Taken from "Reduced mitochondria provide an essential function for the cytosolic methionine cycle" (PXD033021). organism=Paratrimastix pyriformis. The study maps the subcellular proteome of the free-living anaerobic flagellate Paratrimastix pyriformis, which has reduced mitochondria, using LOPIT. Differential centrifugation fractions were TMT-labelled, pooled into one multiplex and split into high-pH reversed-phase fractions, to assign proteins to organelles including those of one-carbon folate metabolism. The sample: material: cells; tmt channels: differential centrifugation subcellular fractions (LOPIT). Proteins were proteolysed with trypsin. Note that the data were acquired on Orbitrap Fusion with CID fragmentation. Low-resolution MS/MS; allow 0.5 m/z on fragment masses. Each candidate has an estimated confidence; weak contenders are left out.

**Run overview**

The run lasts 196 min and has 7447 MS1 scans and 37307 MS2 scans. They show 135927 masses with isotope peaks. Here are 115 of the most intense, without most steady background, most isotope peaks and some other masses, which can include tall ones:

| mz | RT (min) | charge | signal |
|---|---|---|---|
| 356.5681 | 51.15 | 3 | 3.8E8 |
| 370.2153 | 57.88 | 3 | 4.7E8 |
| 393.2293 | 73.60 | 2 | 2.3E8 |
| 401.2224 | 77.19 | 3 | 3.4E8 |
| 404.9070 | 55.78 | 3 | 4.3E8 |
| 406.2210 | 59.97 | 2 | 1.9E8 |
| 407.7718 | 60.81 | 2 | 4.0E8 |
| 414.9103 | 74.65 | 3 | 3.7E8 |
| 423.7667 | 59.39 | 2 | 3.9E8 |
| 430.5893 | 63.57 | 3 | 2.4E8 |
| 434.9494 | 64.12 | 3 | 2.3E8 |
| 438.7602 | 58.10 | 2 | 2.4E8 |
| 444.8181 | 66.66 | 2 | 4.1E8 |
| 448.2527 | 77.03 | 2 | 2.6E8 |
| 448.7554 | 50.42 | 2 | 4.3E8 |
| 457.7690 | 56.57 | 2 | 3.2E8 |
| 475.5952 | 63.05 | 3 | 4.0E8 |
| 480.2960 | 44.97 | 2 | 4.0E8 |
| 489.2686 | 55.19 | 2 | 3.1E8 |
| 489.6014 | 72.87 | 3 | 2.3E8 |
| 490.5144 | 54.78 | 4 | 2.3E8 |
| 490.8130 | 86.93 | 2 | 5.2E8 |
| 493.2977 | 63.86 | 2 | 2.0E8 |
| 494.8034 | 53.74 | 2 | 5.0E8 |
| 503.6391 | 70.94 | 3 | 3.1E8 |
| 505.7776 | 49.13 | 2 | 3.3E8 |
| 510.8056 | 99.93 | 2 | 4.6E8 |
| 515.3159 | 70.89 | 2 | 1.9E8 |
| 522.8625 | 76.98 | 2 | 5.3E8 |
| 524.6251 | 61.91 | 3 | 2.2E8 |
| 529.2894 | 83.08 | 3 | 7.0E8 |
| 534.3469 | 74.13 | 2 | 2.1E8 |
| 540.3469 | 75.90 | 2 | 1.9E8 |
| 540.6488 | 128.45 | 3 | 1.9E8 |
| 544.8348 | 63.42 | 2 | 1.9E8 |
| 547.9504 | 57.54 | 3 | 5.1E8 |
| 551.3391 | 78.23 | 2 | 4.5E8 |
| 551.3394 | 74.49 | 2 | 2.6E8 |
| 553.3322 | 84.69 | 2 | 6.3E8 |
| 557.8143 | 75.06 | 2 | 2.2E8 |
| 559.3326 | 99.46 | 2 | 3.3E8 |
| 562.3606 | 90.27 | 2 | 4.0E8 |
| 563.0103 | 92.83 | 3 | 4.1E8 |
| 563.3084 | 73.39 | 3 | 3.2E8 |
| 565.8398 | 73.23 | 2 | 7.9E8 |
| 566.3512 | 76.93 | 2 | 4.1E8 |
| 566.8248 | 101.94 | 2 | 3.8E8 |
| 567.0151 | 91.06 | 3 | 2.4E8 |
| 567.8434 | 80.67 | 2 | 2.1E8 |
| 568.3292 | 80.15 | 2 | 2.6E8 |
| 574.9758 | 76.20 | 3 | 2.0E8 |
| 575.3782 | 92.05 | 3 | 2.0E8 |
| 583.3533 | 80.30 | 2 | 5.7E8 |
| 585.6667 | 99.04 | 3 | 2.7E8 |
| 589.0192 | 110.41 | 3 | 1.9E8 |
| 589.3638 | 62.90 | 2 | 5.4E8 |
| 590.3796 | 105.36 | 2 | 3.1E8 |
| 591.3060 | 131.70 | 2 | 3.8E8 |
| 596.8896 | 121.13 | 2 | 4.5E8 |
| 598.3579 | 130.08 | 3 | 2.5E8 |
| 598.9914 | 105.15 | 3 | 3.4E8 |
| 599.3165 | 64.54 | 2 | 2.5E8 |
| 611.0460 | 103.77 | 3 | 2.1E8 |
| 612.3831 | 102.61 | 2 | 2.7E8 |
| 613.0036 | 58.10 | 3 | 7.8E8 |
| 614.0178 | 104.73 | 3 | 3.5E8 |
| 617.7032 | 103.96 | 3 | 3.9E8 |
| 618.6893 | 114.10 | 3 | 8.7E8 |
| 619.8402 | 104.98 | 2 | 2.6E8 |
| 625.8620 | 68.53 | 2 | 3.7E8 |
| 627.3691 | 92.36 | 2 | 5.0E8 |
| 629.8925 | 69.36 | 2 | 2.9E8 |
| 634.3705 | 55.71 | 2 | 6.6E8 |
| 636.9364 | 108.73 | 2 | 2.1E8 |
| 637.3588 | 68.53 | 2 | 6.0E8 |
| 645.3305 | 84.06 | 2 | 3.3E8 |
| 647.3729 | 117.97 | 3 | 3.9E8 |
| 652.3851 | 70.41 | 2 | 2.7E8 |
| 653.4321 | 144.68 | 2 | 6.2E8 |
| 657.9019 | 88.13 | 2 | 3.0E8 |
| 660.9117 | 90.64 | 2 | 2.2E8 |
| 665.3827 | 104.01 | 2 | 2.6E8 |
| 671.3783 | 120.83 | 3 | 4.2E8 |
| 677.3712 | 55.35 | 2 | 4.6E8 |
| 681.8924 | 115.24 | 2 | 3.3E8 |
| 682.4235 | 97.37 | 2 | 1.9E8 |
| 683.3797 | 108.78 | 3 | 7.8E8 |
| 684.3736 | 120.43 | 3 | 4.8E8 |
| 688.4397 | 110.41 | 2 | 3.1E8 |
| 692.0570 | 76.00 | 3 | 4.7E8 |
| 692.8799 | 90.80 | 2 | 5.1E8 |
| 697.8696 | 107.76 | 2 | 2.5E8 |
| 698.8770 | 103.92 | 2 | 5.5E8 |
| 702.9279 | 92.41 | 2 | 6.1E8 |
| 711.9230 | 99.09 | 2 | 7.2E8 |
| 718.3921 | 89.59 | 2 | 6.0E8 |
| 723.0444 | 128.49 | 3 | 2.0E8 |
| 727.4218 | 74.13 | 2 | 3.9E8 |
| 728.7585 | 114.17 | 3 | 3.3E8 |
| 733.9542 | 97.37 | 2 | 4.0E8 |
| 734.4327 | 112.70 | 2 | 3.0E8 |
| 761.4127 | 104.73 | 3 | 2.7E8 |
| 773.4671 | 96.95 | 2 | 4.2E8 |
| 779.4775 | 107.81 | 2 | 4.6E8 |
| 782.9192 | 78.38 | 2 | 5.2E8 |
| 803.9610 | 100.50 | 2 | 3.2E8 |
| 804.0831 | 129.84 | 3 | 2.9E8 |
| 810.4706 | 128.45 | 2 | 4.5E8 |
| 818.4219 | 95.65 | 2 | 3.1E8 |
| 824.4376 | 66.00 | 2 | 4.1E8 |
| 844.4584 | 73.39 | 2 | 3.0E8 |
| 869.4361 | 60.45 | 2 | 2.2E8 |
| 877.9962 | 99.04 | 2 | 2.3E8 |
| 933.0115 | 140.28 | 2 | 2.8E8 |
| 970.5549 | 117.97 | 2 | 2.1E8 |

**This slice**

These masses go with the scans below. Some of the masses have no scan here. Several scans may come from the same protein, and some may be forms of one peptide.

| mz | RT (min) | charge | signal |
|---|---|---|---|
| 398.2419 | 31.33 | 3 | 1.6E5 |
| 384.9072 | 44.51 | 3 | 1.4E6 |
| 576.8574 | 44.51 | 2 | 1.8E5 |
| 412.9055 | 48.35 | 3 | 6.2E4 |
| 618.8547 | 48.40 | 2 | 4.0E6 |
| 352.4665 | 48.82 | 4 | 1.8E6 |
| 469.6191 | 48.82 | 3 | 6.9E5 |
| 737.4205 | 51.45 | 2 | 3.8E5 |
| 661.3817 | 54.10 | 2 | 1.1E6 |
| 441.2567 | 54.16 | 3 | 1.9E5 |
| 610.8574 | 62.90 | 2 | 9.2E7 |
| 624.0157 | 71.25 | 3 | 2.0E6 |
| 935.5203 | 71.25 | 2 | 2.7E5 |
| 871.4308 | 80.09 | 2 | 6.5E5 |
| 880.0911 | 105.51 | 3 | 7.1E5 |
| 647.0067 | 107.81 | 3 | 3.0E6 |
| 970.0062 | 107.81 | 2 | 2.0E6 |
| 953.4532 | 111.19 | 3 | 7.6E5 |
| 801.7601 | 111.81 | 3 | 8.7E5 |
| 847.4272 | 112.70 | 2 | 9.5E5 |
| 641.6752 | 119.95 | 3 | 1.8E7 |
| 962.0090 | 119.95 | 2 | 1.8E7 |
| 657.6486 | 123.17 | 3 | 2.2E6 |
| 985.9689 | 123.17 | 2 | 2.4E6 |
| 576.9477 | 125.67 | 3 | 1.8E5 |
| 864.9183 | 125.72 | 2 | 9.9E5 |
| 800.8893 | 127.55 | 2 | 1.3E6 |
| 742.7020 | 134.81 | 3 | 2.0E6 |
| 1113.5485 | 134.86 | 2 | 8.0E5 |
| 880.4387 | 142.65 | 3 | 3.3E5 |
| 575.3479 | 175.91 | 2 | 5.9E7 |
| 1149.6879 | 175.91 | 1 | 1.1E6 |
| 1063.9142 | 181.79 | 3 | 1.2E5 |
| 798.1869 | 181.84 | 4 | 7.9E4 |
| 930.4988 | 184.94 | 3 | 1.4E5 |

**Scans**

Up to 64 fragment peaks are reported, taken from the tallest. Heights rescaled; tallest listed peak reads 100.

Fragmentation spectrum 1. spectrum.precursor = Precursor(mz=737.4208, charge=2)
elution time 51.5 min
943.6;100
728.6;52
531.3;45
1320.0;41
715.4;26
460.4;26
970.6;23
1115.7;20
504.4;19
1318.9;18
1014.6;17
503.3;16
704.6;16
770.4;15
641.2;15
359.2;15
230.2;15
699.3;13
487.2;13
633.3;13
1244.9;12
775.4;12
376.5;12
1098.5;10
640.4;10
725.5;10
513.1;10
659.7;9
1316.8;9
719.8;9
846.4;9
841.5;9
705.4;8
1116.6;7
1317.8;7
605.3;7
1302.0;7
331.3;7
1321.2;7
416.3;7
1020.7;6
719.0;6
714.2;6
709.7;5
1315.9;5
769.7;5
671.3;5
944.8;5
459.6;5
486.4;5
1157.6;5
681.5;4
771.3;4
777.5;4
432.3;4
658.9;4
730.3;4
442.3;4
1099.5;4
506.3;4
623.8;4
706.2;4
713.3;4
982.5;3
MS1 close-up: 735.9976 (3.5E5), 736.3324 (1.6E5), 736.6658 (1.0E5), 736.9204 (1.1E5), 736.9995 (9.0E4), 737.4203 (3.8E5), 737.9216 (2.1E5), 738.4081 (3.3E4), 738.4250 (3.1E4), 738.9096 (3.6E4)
Likeliest peptide: (tmt)-ETAPAAAEQK(tmt)
Confidence in the match: 0.99
Fragment annotation: y7+ at 943.6, precursor-H2O++ at 728.6, b3+ at 531.3, b2+ at 460.4, b8+ at 970.6, y9+ at 1115.7, y2+ at 504.4, y8+ at 1014.6, a3+ at 503.3, y4+ at 704.6, b6+ at 770.4, b1+ at 359.2, b5+ at 699.3, y2-NH3+ at 487.2, y3+ at 633.3, y5+ at 775.4, y1+ at 376.5, b9+ at 1098.5, y6+ at 846.4, b7+ at 841.5, y4+ M+1 at 705.4, y9+ M+1 at 1116.6, a1+ at 331.3, y7+ M+1 at 944.8, y2-H2O+ at 486.4, b5-H2O+ at 681.5, b6+ M+1 at 771.3, a2+ at 432.3, b2-H2O+ at 442.3, b9+ M+1 at 1099.5

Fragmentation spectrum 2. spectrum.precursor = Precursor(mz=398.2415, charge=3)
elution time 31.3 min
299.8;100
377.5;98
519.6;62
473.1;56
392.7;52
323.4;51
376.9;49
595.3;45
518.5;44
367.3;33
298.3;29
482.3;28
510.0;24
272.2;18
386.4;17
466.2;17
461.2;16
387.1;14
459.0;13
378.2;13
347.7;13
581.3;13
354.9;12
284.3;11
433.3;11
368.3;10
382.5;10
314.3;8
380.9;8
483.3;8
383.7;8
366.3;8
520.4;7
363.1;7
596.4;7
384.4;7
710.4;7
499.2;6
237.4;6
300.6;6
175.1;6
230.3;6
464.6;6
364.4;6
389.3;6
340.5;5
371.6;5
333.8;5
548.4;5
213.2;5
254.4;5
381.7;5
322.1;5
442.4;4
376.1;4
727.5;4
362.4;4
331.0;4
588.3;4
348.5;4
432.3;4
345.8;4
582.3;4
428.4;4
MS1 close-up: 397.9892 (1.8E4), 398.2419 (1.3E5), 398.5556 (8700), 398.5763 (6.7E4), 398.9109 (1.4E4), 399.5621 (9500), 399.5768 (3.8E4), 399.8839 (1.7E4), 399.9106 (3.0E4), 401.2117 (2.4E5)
Likeliest peptide: (tmt)-HVEVARPR
Confidence in the match: 0.99
Fragment annotation: y5++ at 299.8, precursor-H2O+++ at 392.7, b3+ at 595.3, b1+ at 367.3, b3++ at 298.3, y4-NH3+ at 482.3, b7++ at 510.0, y2+ at 272.2, b2+ at 466.2, b6++ at 461.2, b4++ at 347.7, b1+ M+1 at 368.3, y4-NH3+ M+1 at 483.3, b3+ M+1 at 596.4, y4+ at 499.2, y1+ at 175.1, y6++ at 364.4, y6+ at 727.5, y3+ at 428.4

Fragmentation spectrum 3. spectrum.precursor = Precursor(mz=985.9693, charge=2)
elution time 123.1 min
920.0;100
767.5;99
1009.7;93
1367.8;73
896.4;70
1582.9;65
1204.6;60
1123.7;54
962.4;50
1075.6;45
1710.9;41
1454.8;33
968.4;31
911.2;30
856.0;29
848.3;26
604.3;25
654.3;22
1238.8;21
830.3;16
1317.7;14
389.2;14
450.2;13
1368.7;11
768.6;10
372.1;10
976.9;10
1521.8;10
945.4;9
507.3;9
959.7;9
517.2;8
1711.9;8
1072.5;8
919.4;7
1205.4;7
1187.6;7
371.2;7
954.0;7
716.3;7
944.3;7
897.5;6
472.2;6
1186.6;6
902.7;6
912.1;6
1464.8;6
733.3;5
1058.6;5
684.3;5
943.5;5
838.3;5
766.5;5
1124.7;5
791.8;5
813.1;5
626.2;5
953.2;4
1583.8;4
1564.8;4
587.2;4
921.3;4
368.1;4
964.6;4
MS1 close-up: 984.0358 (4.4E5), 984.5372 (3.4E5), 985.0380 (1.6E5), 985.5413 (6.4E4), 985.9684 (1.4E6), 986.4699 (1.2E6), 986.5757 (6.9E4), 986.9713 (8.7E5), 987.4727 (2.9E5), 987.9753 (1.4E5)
Likeliest peptide: (tmt)-GYGFIELNDESQQQN
Confidence in the match: 0.99
Fragment annotation: b5+ at 767.5, b7+ at 1009.7, b10+ at 1367.8, b6+ at 896.4, b12+ at 1582.9, y10+ at 1204.6, b8+ at 1123.7, y8+ at 962.4, y9+ at 1075.6, b13+ at 1710.9, b11+ at 1454.8, y7+ at 848.3, y5+ at 604.3, b4+ at 654.3, b9+ at 1238.8, y7-H2O+ at 830.3, y11+ at 1317.7, y3+ at 389.2, b2+ at 450.2, b10+ M+1 at 1368.7, b5+ M+1 at 768.6, y3-NH3+ at 372.1, precursor-H2O++ at 976.9, y13+ at 1521.8, y8-NH3+ at 945.4, b3+ at 507.3, y4+ at 517.2, b13+ M+1 at 1711.9, y10+ M+1 at 1205.4, y10-NH3+ at 1187.6, y3-H2O+ at 371.2, y6-NH3+ at 716.3, b6+ M+1 at 897.5, y10-H2O+ at 1186.6, y12+ at 1464.8, y6+ at 733.3, y9-NH3+ at 1058.6, b8+ M+1 at 1124.7, b12+ M+1 at 1583.8, b12-H2O+ at 1564.8, y5-NH3+ at 587.2

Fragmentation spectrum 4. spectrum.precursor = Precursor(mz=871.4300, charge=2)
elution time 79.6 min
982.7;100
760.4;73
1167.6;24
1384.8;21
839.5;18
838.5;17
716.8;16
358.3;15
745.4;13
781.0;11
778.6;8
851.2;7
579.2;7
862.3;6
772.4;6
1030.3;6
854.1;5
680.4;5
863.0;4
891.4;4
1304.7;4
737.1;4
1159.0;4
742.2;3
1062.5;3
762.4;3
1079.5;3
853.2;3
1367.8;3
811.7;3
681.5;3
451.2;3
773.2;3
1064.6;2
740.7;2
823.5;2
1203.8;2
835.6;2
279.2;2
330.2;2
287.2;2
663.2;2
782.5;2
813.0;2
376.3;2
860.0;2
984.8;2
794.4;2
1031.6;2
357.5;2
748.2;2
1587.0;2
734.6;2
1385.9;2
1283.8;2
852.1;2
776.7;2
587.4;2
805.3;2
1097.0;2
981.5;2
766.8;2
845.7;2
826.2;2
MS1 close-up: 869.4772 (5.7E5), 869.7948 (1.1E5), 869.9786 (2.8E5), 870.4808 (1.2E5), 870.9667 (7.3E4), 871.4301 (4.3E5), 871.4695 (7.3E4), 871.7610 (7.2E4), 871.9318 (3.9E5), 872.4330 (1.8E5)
Likeliest peptide: (tmt)-GAPPQGNMPPQQGAY
Confidence in the match: 0.99
Fragment annotation: b8+ at 982.7, y7+ at 760.4, y13+ at 1384.8, b2+ at 358.3, b5+ at 680.4, y8+ at 891.4, b11+ at 1304.7, b9+ at 1079.5, y13-NH3+ at 1367.8, b5+ M+1 at 681.5, a7+ at 823.5, a2+ at 330.2, b1+ at 287.2, y13+ M+1 at 1385.9

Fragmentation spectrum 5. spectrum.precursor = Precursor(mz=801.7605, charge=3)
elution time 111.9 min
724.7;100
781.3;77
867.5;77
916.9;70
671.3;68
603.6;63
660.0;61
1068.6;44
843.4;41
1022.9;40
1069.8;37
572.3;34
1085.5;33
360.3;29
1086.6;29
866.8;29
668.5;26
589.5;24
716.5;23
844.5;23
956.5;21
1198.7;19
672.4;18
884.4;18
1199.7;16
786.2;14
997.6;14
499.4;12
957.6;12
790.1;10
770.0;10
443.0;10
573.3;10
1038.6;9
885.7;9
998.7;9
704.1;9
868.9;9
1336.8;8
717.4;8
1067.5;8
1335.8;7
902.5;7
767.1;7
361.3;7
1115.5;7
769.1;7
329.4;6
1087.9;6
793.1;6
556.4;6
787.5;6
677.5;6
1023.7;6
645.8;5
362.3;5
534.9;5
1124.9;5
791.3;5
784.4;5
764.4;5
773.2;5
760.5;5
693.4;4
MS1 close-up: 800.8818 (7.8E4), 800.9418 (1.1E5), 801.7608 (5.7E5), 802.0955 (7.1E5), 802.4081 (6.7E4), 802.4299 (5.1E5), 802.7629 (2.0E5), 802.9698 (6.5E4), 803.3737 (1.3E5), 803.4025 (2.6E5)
Likeliest peptide: (tmt)-VVAGC(cam)PALAHLELGDVPDGQR
Confidence in the match: 0.99
Fragment annotation: b12++ at 724.7, b13++ at 781.3, b16++ at 916.9, y6+ at 671.3, b10++ at 603.6, b11++ at 660.0, b9+ at 1068.6, y8+ at 843.4, b18++ at 1022.9, b9+ M+1 at 1069.8, y5+ at 572.3, y10+ at 1085.5, y3+ at 360.3, b15++ at 866.8, y12++ at 668.5, b5+ at 716.5, y9+ at 956.5, y11+ at 1198.7, y6+ M+1 at 672.4, b7+ at 884.4, y11+ M+1 at 1199.7, b8+ at 997.6, b3+ at 499.4, y9+ M+1 at 957.6, b7++ at 443.0, y5+ M+1 at 573.3, b8+ M+1 at 998.7, y13++ at 704.1, b5+ M+1 at 717.4, y10-H2O+ at 1067.5, y12+ at 1335.8, y3+ M+1 at 361.3, b4+ at 556.4, y14++ at 760.5

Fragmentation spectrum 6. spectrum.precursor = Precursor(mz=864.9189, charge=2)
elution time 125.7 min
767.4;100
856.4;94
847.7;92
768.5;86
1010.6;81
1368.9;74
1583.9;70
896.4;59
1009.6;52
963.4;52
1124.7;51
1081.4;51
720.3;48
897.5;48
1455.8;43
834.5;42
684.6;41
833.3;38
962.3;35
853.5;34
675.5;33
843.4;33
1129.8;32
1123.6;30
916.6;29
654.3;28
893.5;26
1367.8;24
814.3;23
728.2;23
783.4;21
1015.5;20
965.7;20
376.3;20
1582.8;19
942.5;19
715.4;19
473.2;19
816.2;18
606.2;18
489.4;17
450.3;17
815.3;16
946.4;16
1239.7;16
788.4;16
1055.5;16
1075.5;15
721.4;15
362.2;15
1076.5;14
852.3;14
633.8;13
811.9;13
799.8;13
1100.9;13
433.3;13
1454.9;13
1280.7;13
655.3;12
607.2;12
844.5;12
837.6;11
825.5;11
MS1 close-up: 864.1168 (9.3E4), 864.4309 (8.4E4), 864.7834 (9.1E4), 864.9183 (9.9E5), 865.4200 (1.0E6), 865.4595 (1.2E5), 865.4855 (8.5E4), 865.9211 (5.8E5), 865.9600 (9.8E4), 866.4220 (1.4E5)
Relative to scan 3, this peptide measures about 242.10 Da lighter. Shared peaks include scan 3's b2+, b4+, b5+, b6+, b7+, b8+, b10+ and b12+. Shifted by that mass: scan 3's y5+ to 362.2 (y3+ here), y7+ to 606.2 (y5+ here), y8+ to 720.3 (y6+ here), y9+ to 833.3 (y7+ here), y10+ to 962.3 (y8+ here).
Likeliest peptide: (tmt)-GYGFIELNDESQQ
Confidence in the match: 0.99
Fragment annotation: b5+ at 767.4, b6+ at 896.4, b7+ at 1009.6, y6+ at 720.3, y7+ at 833.3, y8+ at 962.3, b8+ at 1123.6, b4+ at 654.3, b10+ at 1367.8, b12+ at 1582.8, y5+ at 606.2, b3-H2O+ at 489.4, b2+ at 450.3, y9+ at 1075.5, y6+ M+1 at 721.4, y3+ at 362.2, b4+ M+1 at 655.3

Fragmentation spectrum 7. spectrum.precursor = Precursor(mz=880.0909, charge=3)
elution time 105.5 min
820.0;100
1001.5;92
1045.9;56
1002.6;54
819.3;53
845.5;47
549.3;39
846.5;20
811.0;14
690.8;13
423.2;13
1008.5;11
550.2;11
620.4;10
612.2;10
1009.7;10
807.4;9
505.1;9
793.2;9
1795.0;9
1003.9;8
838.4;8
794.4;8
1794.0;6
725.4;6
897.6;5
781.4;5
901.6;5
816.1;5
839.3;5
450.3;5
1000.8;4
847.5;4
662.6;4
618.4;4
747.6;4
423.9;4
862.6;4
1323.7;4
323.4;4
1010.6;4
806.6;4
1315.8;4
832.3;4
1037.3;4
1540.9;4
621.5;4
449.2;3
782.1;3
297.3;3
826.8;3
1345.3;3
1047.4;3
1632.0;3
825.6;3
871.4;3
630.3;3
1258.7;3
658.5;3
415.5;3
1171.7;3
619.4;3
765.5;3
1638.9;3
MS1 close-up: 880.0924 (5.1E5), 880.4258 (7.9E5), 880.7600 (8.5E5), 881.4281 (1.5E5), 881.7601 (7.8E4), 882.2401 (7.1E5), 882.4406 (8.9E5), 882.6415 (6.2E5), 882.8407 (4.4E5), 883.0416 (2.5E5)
Likeliest peptide: (tmt)-GYPAYGYPPQGSYYPQAPYGGR
Confidence in the match: 0.99
Fragment annotation: b7+ at 1001.5, b17++ at 1045.9, b7+ M+1 at 1002.6, y15++ at 819.3, y8+ at 845.5, y5+ at 549.3, y8+ M+1 at 846.5, b11++ at 690.8, y8++ at 423.2, y9+ at 1008.5, y5+ M+1 at 550.2, y6+ at 620.4, b13-H2O++ or b13-NH3++ at 807.4, y9++ at 505.1, b6+ at 838.4, b14+ at 1794.0, b12-H2O++ at 725.4, b14++ at 897.6, b5+ at 781.4, b13++ at 816.1, b6+ M+1 at 839.3, b2+ at 450.3, b4+ at 618.4, b10+ at 1323.7, y14+ at 1540.9, y6+ M+1 at 621.5, y11++ at 630.3, y11+ at 1258.7, y12++ at 658.5, y10+ at 1171.7

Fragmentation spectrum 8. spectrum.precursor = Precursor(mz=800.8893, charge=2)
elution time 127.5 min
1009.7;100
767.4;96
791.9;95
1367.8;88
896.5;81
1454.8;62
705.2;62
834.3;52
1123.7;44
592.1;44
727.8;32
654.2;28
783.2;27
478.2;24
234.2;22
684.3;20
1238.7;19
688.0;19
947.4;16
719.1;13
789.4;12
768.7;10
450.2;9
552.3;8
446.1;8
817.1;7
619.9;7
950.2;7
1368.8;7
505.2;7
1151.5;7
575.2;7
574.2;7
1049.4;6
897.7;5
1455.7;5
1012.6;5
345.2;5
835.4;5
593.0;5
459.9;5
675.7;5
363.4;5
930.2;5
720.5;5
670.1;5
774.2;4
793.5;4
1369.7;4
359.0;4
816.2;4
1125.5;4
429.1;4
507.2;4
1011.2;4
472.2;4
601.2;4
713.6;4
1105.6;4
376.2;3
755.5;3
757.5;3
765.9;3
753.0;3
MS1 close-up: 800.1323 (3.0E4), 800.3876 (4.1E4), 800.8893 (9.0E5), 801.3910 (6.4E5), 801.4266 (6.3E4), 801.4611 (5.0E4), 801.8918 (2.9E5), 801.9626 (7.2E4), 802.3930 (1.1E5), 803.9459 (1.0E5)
Relative to scan 6, the neutral mass is about 128.06 Da lighter. The peaks in common include scan 6's b2+, b4+, b5+, b6+, b7+, b8+ and b10+. Moved by the same mass: scan 6's b12+ to 1454.8 (b11+ here), y3+ to 234.2 (y2+ here), y5+ to 478.2 (y4+ here), y6+ to 592.1 (y5+ here), y7+ to 705.2 (y6+ here).
Likeliest peptide: (tmt)-GYGFIELNDESQ
Confidence in the match: 0.99
Fragment annotation: b7+ at 1009.7, b5+ at 767.4, precursor-H2O++ at 791.9, b10+ at 1367.8, b6+ at 896.5, b11+ at 1454.8, y6+ at 705.2, y7+ at 834.3, b8+ at 1123.7, y5+ at 592.1, b4+ at 654.2, y4+ at 478.2, y2+ at 234.2, b9+ at 1238.7, y8+ at 947.4, b2+ at 450.2, b10+ M+1 at 1368.8, y10+ at 1151.5, y5-NH3+ at 575.2, y5-H2O+ at 574.2, b11+ M+1 at 1455.7, y3-H2O+ at 345.2, y7+ M+1 at 835.4, y5+ M+1 at 593.0, b3+ at 507.2, b8-H2O+ at 1105.6

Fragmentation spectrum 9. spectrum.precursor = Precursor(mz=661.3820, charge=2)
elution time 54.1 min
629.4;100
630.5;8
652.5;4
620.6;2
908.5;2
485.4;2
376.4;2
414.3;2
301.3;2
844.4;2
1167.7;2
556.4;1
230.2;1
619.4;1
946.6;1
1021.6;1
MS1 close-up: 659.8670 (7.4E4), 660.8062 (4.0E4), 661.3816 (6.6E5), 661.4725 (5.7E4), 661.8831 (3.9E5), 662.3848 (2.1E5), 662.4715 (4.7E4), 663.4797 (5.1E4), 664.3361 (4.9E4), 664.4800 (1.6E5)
Likeliest peptide: (tmt)-AIAAM(ox)NEK(tmt)
Confidence in the match: 0.90
Fragment annotation: precursor-H2O++ at 652.5, b3+ at 485.4, y1+ at 376.4, b1+ at 301.3, b4+ at 556.4, y3+ at 619.4, b7+ at 946.6

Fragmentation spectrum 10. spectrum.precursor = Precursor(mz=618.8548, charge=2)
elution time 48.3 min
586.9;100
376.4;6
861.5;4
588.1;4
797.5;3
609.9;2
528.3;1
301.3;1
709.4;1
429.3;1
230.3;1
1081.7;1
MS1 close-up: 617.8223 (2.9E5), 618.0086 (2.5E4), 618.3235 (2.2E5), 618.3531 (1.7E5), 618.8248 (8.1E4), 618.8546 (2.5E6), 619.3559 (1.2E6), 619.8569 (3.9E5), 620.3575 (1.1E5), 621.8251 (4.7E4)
Likeliest peptide: (tmt)-AQVAM(ox)DK(tmt)
Confidence in the match: 0.90
Fragment annotation: y1+ at 376.4, b6+ at 861.5, precursor-H2O++ at 609.9, b3+ at 528.3, b1+ at 301.3, y4+ at 709.4, b2+ at 429.3

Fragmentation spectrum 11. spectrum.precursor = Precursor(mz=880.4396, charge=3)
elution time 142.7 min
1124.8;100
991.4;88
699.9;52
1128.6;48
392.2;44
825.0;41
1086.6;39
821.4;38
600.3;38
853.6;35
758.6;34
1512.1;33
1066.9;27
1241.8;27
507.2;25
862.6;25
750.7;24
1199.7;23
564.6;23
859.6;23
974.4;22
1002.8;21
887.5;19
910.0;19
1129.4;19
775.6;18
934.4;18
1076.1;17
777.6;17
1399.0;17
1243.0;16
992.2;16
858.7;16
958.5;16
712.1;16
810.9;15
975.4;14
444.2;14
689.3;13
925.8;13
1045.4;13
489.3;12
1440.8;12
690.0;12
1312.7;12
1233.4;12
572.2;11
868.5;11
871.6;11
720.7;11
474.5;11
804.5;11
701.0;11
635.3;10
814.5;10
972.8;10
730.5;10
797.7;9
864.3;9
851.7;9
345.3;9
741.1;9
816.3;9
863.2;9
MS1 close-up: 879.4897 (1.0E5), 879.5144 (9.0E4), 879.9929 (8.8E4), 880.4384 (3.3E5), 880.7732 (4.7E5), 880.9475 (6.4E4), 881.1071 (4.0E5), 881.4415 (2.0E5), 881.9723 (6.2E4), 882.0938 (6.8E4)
Likeliest peptide: (tmt)-DIGGWEAQIQALHGLWQN(deam)GC(cam)R
Confidence in the match: 0.99
Fragment annotation: b18++ at 1124.8, y8+ at 991.4, b11++ at 699.9, y9+ at 1128.6, y3+ at 392.2, b13++ at 825.0, b8+ at 1086.6, y6+ at 821.4, b14++ at 853.6, b5+ at 758.6, y4+ at 507.2, b9+ at 1199.7, y8-NH3+ at 974.4, b6+ at 887.5, b15++ at 910.0, y9+ M+1 at 1129.4, y7+ at 934.4, y13++ at 777.6, y8+ M+1 at 992.2, b7+ at 958.5, y8-NH3+ M+1 at 975.4, y4-H2O+ at 489.3, y12+ at 1440.8, y11+ at 1312.7, b20++ at 1233.4, b4+ at 572.2, y5+ at 635.3, b1+ at 345.3

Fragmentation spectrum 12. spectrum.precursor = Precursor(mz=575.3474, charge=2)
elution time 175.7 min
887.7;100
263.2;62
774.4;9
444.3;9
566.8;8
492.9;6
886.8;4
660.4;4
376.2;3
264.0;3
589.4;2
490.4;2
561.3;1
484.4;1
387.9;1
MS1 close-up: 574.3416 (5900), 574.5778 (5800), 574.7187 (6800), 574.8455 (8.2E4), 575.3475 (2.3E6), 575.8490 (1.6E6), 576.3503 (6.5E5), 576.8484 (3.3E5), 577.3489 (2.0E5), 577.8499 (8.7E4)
Likeliest peptide: (tmt)-LFVANLPF
Confidence in the match: 0.99
Fragment annotation: b6+ at 887.7, y2+ at 263.2, b5+ at 774.4, y3+ at 376.2, b3+ at 589.4, b2+ at 490.4

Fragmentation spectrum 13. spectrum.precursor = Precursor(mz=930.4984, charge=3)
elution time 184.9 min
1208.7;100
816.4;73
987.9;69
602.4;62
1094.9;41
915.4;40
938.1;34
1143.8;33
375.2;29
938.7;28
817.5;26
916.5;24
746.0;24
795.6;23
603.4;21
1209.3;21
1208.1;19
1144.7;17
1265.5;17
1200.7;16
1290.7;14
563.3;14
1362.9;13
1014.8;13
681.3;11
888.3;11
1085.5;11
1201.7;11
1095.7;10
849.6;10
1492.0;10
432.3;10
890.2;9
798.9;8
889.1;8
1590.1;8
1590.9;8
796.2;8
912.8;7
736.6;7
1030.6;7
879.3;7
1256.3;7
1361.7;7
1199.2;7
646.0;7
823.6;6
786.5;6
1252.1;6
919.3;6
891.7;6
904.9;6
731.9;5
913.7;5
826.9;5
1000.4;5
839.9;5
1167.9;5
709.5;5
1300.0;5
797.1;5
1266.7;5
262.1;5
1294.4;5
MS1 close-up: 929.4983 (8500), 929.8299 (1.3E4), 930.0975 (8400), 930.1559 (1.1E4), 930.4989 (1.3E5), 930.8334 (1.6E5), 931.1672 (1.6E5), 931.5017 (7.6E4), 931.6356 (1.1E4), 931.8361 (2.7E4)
Likeliest peptide: (tmt)-TTPDELGSLFAEVGEVVN(deam)VNIISR
Confidence in the match: 0.60
Lower-ranked matches: (tmt)-TTPDELGSLFAEVGEVVNVN(deam)IISR, 0.30
Fragment annotation, assuming the first: y7+ at 816.4, b17++ at 987.9, y5+ at 602.4, b19++ at 1094.9, y8+ at 915.4, b16++ at 938.1, y10+ or b9+ at 1143.8, y3+ at 375.2, y7+ M+1 at 817.5, y8+ M+1 at 916.5, b12++ at 746.0, b13++ at 795.6, y5+ M+1 at 603.4, b21++ at 1208.1, y11+ at 1200.7, b10+ at 1290.7, y9+ at 1014.8, b15++ at 888.3, y11+ M+1 at 1201.7, b2+ at 432.3, b13+ at 1590.1, b13+ M+1 at 1590.9, b8+ at 1030.6, b11+ at 1361.7, b21-H2O++ at 1199.2, b13-H2O++ at 786.5, y2+ at 262.1

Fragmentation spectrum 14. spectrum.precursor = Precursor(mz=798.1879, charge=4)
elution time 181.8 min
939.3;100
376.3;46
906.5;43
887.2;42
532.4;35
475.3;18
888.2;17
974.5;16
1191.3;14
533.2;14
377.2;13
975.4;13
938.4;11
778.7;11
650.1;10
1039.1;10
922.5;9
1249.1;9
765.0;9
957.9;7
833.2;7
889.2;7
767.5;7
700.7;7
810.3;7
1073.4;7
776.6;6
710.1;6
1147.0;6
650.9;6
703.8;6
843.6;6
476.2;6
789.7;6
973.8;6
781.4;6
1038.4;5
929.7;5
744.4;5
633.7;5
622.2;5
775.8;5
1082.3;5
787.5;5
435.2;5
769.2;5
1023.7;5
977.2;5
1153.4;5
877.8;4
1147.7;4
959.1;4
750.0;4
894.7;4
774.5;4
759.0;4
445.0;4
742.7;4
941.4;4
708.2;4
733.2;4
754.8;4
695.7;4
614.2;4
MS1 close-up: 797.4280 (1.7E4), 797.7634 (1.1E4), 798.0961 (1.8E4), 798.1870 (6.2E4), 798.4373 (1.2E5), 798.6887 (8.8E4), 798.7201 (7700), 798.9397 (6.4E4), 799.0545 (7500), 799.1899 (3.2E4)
Likeliest peptide: (tmt)-LFVANLPFSVTSEQLAQSFADYGVK(tmt)
Confidence in the match: 0.90
Fragment annotation: y1+ at 376.3, b6+ at 887.2, y3+ at 532.4, y2+ at 475.3, b6+ M+1 at 888.2, b16++ at 974.5, y3+ M+1 at 533.2, y1+ M+1 at 377.2, b15++ at 938.4, y12++ at 778.7, y5+ at 810.3, y2+ M+1 at 476.2, b5+ at 774.5

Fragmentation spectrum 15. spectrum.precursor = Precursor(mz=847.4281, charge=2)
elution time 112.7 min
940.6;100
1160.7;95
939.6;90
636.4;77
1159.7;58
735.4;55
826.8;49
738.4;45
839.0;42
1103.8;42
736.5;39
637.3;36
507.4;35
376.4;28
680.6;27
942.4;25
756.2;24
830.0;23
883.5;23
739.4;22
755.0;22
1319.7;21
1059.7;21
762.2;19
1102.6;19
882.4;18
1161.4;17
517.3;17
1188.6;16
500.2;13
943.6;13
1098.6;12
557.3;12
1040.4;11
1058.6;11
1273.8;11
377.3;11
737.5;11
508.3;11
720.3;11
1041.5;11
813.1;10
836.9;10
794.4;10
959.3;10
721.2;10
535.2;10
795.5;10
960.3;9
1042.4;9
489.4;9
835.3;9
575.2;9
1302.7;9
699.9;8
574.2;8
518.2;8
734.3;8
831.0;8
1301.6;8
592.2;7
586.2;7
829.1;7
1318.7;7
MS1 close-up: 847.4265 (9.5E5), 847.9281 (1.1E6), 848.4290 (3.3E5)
Likeliest peptide: GNYSLGYGFVEMK(tmt)
Confidence in the match: 0.99
Fragment annotation: y6+ at 939.6, y3+ at 636.4, y8+ at 1159.7, y4+ at 735.4, y3+ M+1 at 637.3, y2+ at 507.4, y1+ at 376.4, y10++ at 680.6, b9-NH3+ at 942.4, y7+ at 1102.6, b5-H2O+ at 517.3, b9-NH3+ M+1 at 943.6, b10+ at 1058.6, y2+ M+1 at 508.3, b8-H2O+ at 794.4, b5+ at 535.2, y2-H2O+ at 489.4, b6-NH3+ at 575.2, b12-NH3+ at 1301.6, b6+ at 592.2, b12+ at 1318.7

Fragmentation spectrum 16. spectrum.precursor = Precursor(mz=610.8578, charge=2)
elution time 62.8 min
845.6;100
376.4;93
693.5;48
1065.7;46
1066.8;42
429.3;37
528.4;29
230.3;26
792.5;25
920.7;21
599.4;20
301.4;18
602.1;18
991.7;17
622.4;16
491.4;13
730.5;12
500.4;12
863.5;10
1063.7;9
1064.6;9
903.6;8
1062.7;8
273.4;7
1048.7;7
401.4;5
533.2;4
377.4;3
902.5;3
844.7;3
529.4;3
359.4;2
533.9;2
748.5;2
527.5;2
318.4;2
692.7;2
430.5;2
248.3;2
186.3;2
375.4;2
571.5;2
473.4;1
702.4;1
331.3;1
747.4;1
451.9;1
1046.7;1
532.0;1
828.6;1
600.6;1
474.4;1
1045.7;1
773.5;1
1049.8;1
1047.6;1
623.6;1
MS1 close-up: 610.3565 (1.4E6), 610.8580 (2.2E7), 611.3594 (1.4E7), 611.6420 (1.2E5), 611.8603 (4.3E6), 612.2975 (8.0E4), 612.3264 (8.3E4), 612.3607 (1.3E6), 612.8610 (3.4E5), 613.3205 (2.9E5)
Against scan 10, this peptide measures about 15.99 Da lighter. The peaks in common include that scan's b1+, b2+, b3+ and y1+. Shifted by that mass: scan 10's b6+ to 845.6, y4+ to 693.5.
Likeliest peptide: (tmt)-AQVAMDK(tmt)
Confidence in the match: 0.99
Fragment annotation: b6+ at 845.6, y1+ at 376.4, y4+ at 693.5, b2+ at 429.3, b3+ at 528.4, y5+ at 792.5, y6+ at 920.7, b4+ at 599.4, b1+ at 301.4, precursor-H2O++ at 602.1, y3+ at 622.4, y2+ at 491.4, b5+ at 730.5, a3+ at 500.4, y6-NH3+ at 903.6, a1+ at 273.4, a2+ at 401.4, y1+ M+1 at 377.4, y6-H2O+ at 902.5, b3+ M+1 at 529.4, y1-NH3+ at 359.4, b2+ M+1 at 430.5, b4+ M+1 at 600.6

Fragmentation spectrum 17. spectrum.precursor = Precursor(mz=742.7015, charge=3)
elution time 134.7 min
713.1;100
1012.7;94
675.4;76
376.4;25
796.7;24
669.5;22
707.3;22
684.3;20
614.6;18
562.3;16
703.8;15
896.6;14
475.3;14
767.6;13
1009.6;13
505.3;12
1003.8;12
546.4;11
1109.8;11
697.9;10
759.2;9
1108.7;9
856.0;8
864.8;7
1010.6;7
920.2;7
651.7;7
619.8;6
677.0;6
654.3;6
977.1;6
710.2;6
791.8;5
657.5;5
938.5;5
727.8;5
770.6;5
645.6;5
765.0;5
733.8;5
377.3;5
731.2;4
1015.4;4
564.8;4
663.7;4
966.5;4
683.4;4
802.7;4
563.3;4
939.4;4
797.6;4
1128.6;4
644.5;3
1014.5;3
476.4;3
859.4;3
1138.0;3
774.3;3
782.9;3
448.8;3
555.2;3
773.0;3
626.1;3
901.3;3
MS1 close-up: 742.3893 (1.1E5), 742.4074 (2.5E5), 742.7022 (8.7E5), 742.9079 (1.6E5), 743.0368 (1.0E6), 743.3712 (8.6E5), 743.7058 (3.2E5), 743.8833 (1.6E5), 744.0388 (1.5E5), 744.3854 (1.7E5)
Compared with scan 3, the neutral mass is about 255.16 Da heavier. Recurring here: scan 3's b4+, b5+, b6+ and b7+. Moved by the same mass: that scan's y3+ to 644.5 (y6+ here), y5+ to 859.4 (y8+ here).
Likeliest peptide: (tmt)-GYGFIELNDESQQQNAIA
Confidence in the match: 0.90
Fragment annotation: b16++ at 1012.7, b10-H2O++ at 675.4, b10++ at 684.3, b6+ at 896.6, b5+ at 767.6, b7+ at 1009.6, b16-H2O++ at 1003.8, b13++ at 856.0, b7+ M+1 at 1010.6, b4+ at 654.3, y6+ at 644.5, y8+ at 859.4

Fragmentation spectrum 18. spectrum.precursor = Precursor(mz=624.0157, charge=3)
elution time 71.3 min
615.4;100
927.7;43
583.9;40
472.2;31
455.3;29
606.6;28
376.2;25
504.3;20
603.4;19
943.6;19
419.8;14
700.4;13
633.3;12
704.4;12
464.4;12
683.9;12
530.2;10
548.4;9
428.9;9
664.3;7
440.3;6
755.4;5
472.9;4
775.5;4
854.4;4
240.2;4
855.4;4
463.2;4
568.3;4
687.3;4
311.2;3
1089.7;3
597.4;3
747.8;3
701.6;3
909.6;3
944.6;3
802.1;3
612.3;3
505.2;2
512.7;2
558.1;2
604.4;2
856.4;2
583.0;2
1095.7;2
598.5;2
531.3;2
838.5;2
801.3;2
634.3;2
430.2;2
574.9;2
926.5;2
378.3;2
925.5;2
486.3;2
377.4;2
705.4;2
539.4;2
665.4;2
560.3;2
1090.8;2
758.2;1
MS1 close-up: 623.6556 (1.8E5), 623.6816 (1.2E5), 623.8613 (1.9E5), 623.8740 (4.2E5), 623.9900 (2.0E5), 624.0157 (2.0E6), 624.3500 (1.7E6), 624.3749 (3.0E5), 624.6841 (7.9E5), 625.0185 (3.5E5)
Relative to scan 1, this peptide measures about 396.20 Da heavier. Recurring here: scan 1's y1+, y2+, y3+, y4+, y5+ and y7+. Moved by the same mass: that scan's b1+ to 755.4 (b5+ here), b3+ to 927.7 (b7+ here), b5+ to 1095.7 (b9+ here).
Likeliest peptide: (tmt)-EAPVETAPAAAEQK(tmt)
Confidence in the match: 0.99
Fragment annotation: y3-H2O+ at 615.4, b7+ at 927.7, b10++ at 583.9, y7++ at 472.2, b7-H2O++ at 455.3, y1+ at 376.2, y2+ at 504.3, y7+ at 943.6, y3+ at 633.3, y4+ at 704.4, b7++ at 464.4, b12++ at 683.9, b9++ at 548.4, b6++ at 428.9, b5+ at 755.4, y5+ at 775.5, y4-NH3+ at 687.3, y7+ M+1 at 944.6, y2+ M+1 at 505.2, b9+ at 1095.7, y3+ M+1 at 634.3, y1+ M+1 at 377.4, y4+ M+1 at 705.4

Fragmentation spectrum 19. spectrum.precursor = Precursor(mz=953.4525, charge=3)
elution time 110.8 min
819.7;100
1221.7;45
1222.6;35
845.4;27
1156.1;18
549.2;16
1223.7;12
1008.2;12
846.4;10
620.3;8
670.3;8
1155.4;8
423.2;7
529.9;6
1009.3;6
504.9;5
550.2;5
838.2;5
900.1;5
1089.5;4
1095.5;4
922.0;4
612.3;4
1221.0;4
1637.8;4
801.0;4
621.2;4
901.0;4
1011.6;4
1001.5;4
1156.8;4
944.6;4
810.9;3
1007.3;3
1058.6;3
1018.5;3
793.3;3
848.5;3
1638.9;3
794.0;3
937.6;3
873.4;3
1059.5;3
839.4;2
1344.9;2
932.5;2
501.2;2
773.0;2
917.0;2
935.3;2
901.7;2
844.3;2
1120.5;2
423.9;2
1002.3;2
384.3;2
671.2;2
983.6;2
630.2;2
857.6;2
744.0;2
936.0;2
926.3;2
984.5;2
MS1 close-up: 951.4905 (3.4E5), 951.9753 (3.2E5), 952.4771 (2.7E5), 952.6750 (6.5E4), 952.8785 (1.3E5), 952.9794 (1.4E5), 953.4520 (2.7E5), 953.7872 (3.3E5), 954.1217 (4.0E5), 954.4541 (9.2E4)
Compared with scan 7, this peptide measures about 220.08 Da heavier. Recurring here: that scan's y5+, y6+, y8+, y8++, y9++ and y15++. Moved by the same mass: scan 7's b2+ to 670.3 (b4+ here), b4+ to 838.2 (b6+ here), b5+ to 1001.5 (b7+ here), b6+ to 1058.6 (b8+ here), b7+ to 1221.7 (b9+ here).
Likeliest peptide: (tmt)-GYGYPAYGYPPQGSYYPQAPYGGR
Confidence in the match: 0.90
Fragment annotation: y15++ at 819.7, b9+ at 1221.7, b9+ M+1 at 1222.6, y8+ at 845.4, y5+ at 549.2, y8+ M+1 at 846.4, y6+ at 620.3, b4+ at 670.3, y8++ at 423.2, y9++ at 504.9, y5+ M+1 at 550.2, b6+ at 838.2, y15+ at 1637.8, b13++ at 801.0, y6+ M+1 at 621.2, b7+ at 1001.5, b8+ at 1058.6, y15+ M+1 at 1638.9, b8+ M+1 at 1059.5, b6+ M+1 at 839.4, b15-H2O++ at 917.0, b7+ M+1 at 1002.3, b4+ M+1 at 671.2

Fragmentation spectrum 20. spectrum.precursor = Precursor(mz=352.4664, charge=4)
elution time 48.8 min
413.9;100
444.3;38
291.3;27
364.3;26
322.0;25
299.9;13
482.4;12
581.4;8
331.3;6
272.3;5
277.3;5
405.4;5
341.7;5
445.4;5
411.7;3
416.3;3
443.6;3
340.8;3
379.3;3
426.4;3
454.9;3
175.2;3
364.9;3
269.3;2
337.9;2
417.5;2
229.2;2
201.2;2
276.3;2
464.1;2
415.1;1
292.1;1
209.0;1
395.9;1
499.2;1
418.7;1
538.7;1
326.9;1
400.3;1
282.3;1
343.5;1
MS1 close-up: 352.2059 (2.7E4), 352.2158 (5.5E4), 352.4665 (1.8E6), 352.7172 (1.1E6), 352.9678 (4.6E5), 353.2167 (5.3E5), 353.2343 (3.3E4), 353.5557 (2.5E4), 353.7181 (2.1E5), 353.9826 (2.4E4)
Compared with scan 2, the neutral mass is about 214.13 Da heavier. Shared peaks include scan 2's y1+, y2+, y5++ and y6++. Shifted by that mass, divided by the ion's charge: scan 2's b1+ to 581.4 (b3+ here), b4++ to 454.9 (b6++ here).
Likeliest peptide: (tmt)-TIHVEVARPR
Confidence in the match: 0.99
Fragment annotation: y7++ at 413.9, b2+ at 444.3, b3++ or y5-NH3++ at 291.3, y6++ at 364.3, y8+++ at 322.0, y5++ at 299.9, y8++ or y4-NH3+ at 482.4, b3+ at 581.4, b1+ at 331.3, y2+ at 272.3, b2+ M+1 at 445.4, a2+ at 416.3, b4++ at 340.8, b2-H2O+ at 426.4, b6++ at 454.9, y1+ at 175.2

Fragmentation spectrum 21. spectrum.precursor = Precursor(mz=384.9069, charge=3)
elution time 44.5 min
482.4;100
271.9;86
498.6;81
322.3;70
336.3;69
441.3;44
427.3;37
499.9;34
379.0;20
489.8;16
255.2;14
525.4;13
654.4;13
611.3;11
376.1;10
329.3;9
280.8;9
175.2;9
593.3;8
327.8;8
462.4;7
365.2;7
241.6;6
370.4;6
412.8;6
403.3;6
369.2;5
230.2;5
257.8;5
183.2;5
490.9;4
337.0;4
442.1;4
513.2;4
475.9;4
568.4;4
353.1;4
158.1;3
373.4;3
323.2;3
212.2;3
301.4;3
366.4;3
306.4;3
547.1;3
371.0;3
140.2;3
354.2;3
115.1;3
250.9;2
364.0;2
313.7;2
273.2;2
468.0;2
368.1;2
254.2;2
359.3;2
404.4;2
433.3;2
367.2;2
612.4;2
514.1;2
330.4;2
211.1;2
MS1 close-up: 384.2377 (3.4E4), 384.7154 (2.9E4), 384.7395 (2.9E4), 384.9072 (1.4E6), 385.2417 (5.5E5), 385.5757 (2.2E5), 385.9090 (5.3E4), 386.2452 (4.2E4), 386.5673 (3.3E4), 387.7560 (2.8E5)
Likeliest peptide: (tmt)-VGREPIPR
Confidence in the match: 0.98
Fragment annotation: y4+ at 482.4, b3++ or y2+ at 271.9, b4++ at 336.3, b6++ at 441.3, precursor-H2O+++ at 379.0, b7++ at 489.8, y2-NH3+ at 255.2, b3-NH3+ at 525.4, b4-NH3+ at 654.4, y5+ at 611.3, b1+ at 329.3, y1+ at 175.2, y4++ at 241.6, y7++ at 412.8, a1+ at 301.4, y5+ M+1 at 612.4

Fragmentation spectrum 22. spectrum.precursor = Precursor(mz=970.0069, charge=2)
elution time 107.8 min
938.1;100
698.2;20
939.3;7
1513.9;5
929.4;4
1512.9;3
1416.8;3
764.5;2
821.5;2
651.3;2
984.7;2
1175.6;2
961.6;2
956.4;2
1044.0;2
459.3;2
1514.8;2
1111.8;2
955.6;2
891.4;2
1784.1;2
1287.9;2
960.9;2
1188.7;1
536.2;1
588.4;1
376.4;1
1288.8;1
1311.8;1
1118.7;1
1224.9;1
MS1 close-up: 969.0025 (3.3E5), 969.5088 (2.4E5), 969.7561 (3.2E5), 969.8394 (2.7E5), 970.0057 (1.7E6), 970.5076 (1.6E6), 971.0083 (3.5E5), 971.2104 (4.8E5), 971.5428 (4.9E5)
Likeliest peptide: (tmt)-GNYSLGYGFVEM(ox)K(tmt)
Confidence in the match: 0.99
Fragment annotation: b11+ at 1416.8, b5+ at 764.5, b6+ at 821.5, b4+ at 651.3, b7+ at 984.7, y8+ at 1175.6, b9+ at 1188.7, y1+ at 376.4

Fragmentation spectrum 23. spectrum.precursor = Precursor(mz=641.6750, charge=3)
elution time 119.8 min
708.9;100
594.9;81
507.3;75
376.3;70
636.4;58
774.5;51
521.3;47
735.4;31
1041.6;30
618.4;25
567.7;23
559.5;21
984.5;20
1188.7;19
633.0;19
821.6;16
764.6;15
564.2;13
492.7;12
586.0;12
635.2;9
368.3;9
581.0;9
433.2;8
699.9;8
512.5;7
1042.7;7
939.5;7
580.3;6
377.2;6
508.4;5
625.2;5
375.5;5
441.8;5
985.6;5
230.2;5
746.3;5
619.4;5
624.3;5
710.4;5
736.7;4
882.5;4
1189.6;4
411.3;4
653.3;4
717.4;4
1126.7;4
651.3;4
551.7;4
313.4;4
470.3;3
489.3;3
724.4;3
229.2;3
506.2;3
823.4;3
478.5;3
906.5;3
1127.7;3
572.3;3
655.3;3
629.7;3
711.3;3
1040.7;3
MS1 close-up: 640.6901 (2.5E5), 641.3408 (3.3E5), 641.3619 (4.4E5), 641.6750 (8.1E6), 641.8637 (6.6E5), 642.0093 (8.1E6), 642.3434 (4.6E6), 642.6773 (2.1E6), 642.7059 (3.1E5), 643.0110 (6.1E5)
Relative to scan 15, this peptide measures about 229.16 Da heavier. Shared peaks include that scan's y1+, y2+, y3+, y4+ and y6+. Shifted by that mass: scan 15's b5+ to 764.6, b6+ to 821.6.
Likeliest peptide: (tmt)-GNYSLGYGFVEMK(tmt)
Confidence in the match: 0.99
Fragment annotation: b11++ at 708.9, b9++ at 594.9, y2+ at 507.3, y1+ at 376.3, y3+ at 636.4, b12++ at 774.5, b8++ at 521.3, y4+ at 735.4, b8+ at 1041.6, y3-H2O+ at 618.4, b7+ at 984.5, b9+ at 1188.7, b6+ at 821.6, b5+ at 764.6, b3+ at 564.2, b7++ at 492.7, b9-H2O++ at 586.0, y4++ at 368.3, b8+ M+1 at 1042.7, y6+ at 939.5, y8++ at 580.3, y1+ M+1 at 377.2, y2+ M+1 at 508.4, y5++ at 441.8, b7+ M+1 at 985.6, b5-H2O+ at 746.3, y5+ at 882.5, b9+ M+1 at 1189.6, b6++ at 411.3, y4-H2O+ at 717.4, b4+ at 651.3, y6++ at 470.3, y2-H2O+ at 489.3

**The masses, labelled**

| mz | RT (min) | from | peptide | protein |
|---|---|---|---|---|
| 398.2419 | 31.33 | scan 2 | (tmt)-HVEVARPR | Glycine-rich RNA binding protein (A0ABQ8U990) |
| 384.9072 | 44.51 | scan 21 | (tmt)-VGREPIPR | Glycine-rich RNA binding protein (A0ABQ8U990) |
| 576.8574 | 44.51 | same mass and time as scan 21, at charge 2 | (tmt)-VGREPIPR | Glycine-rich RNA binding protein (A0ABQ8U990) |
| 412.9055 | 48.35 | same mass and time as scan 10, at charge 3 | (tmt)-AQVAM(ox)DK(tmt) | Glycine-rich RNA binding protein (A0ABQ8U990) |
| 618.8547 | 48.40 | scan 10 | (tmt)-AQVAM(ox)DK(tmt) | Glycine-rich RNA binding protein (A0ABQ8U990) |
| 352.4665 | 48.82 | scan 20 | (tmt)-TIHVEVARPR | Glycine-rich RNA binding protein (A0ABQ8U990) |
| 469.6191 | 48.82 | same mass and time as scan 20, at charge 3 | (tmt)-TIHVEVARPR | Glycine-rich RNA binding protein (A0ABQ8U990) |
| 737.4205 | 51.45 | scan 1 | (tmt)-ETAPAAAEQK(tmt) | Glycine-rich RNA binding protein (A0ABQ8U990) |
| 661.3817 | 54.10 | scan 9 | (tmt)-AIAAM(ox)NEK(tmt) | Glycine-rich RNA binding protein (A0ABQ8U990) |
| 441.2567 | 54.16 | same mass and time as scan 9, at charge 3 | (tmt)-AIAAM(ox)NEK(tmt) | Glycine-rich RNA binding protein (A0ABQ8U990) |
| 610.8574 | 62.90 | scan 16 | (tmt)-AQVAMDK(tmt) | Glycine-rich RNA binding protein (A0ABQ8U990) |
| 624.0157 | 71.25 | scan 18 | (tmt)-EAPVETAPAAAEQK(tmt) | Glycine-rich RNA binding protein (A0ABQ8U990) |
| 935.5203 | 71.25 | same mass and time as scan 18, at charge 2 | (tmt)-EAPVETAPAAAEQK(tmt) | Glycine-rich RNA binding protein (A0ABQ8U990) |
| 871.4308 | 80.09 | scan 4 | (tmt)-GAPPQGNMPPQQGAY | Glycine-rich RNA binding protein (A0ABQ8U990) |
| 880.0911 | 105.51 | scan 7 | (tmt)-GYPAYGYPPQGSYYPQAPYGGR | Glycine-rich RNA binding protein (A0ABQ8U990) |
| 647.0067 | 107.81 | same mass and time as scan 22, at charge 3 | (tmt)-GNYSLGYGFVEM(ox)K(tmt) | Glycine-rich RNA binding protein (A0ABQ8U990) |
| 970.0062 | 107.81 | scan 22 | (tmt)-GNYSLGYGFVEM(ox)K(tmt) | Glycine-rich RNA binding protein (A0ABQ8U990) |
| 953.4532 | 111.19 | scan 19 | (tmt)-GYGYPAYGYPPQGSYYPQAPYGGR | Glycine-rich RNA binding protein (A0ABQ8U990) |
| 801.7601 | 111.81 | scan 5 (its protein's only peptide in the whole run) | (tmt)-VVAGC(cam)PALAHLELGDVPDGQR | F-box domain-containing protein (A0ABQ8URL0) (rests on one peptide) |
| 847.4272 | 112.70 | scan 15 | GNYSLGYGFVEMK(tmt) | Glycine-rich RNA binding protein (A0ABQ8U990) |
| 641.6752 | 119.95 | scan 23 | (tmt)-GNYSLGYGFVEMK(tmt) | Glycine-rich RNA binding protein (A0ABQ8U990) |
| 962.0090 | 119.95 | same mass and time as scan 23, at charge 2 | (tmt)-GNYSLGYGFVEMK(tmt) | Glycine-rich RNA binding protein (A0ABQ8U990) |
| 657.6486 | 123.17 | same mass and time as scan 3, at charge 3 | (tmt)-GYGFIELNDESQQQN | Glycine-rich RNA binding protein (A0ABQ8U990) |
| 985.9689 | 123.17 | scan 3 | (tmt)-GYGFIELNDESQQQN | Glycine-rich RNA binding protein (A0ABQ8U990) |
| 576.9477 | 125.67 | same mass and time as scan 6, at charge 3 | (tmt)-GYGFIELNDESQQ | Glycine-rich RNA binding protein (A0ABQ8U990) |
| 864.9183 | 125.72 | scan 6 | (tmt)-GYGFIELNDESQQ | Glycine-rich RNA binding protein (A0ABQ8U990) |
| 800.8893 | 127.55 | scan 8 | (tmt)-GYGFIELNDESQ | Glycine-rich RNA binding protein (A0ABQ8U990) |
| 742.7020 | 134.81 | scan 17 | (tmt)-GYGFIELNDESQQQNAIA | Glycine-rich RNA binding protein (A0ABQ8U990) |
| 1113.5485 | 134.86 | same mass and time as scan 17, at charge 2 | (tmt)-GYGFIELNDESQQQNAIA | Glycine-rich RNA binding protein (A0ABQ8U990) |
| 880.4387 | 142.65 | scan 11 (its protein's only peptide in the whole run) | (tmt)-DIGGWEAQIQALHGLWQN(deam)GC(cam)R | Phosphatidylinositol-glycan biosynthesis class S protein (A0ABQ8UCV0) (rests on one peptide) |
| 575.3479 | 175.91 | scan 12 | (tmt)-LFVANLPF | Glycine-rich RNA binding protein (A0ABQ8U990) |
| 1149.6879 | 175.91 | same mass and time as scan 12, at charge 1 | (tmt)-LFVANLPF | Glycine-rich RNA binding protein (A0ABQ8U990) |
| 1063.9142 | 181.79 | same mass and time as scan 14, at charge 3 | (tmt)-LFVANLPFSVTSEQLAQSFADYGVK(tmt) | Glycine-rich RNA binding protein (A0ABQ8U990) |
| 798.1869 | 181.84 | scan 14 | (tmt)-LFVANLPFSVTSEQLAQSFADYGVK(tmt) | Glycine-rich RNA binding protein (A0ABQ8U990) |
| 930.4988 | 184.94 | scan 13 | (tmt)-TTPDELGSLFAEVGEVVN(deam)VNIISR (site uncertain) | Glycine-rich RNA binding protein (A0ABQ8U990) |

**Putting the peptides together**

- Scans 1, 2, 3, 4, 6, 7, 8, 9, 10, 12, 13, 14, 15, 16, 17, 18, 19, 20, 21, 22 and 23: 18 peptides of Glycine-rich RNA binding protein (PAPYR_9071, A0ABQ8U990). These scans cover residues 297-333, 341-347, 354-363, 388-402, 404-427, 452-476, 491-513 and 524-545 of its 547 residues.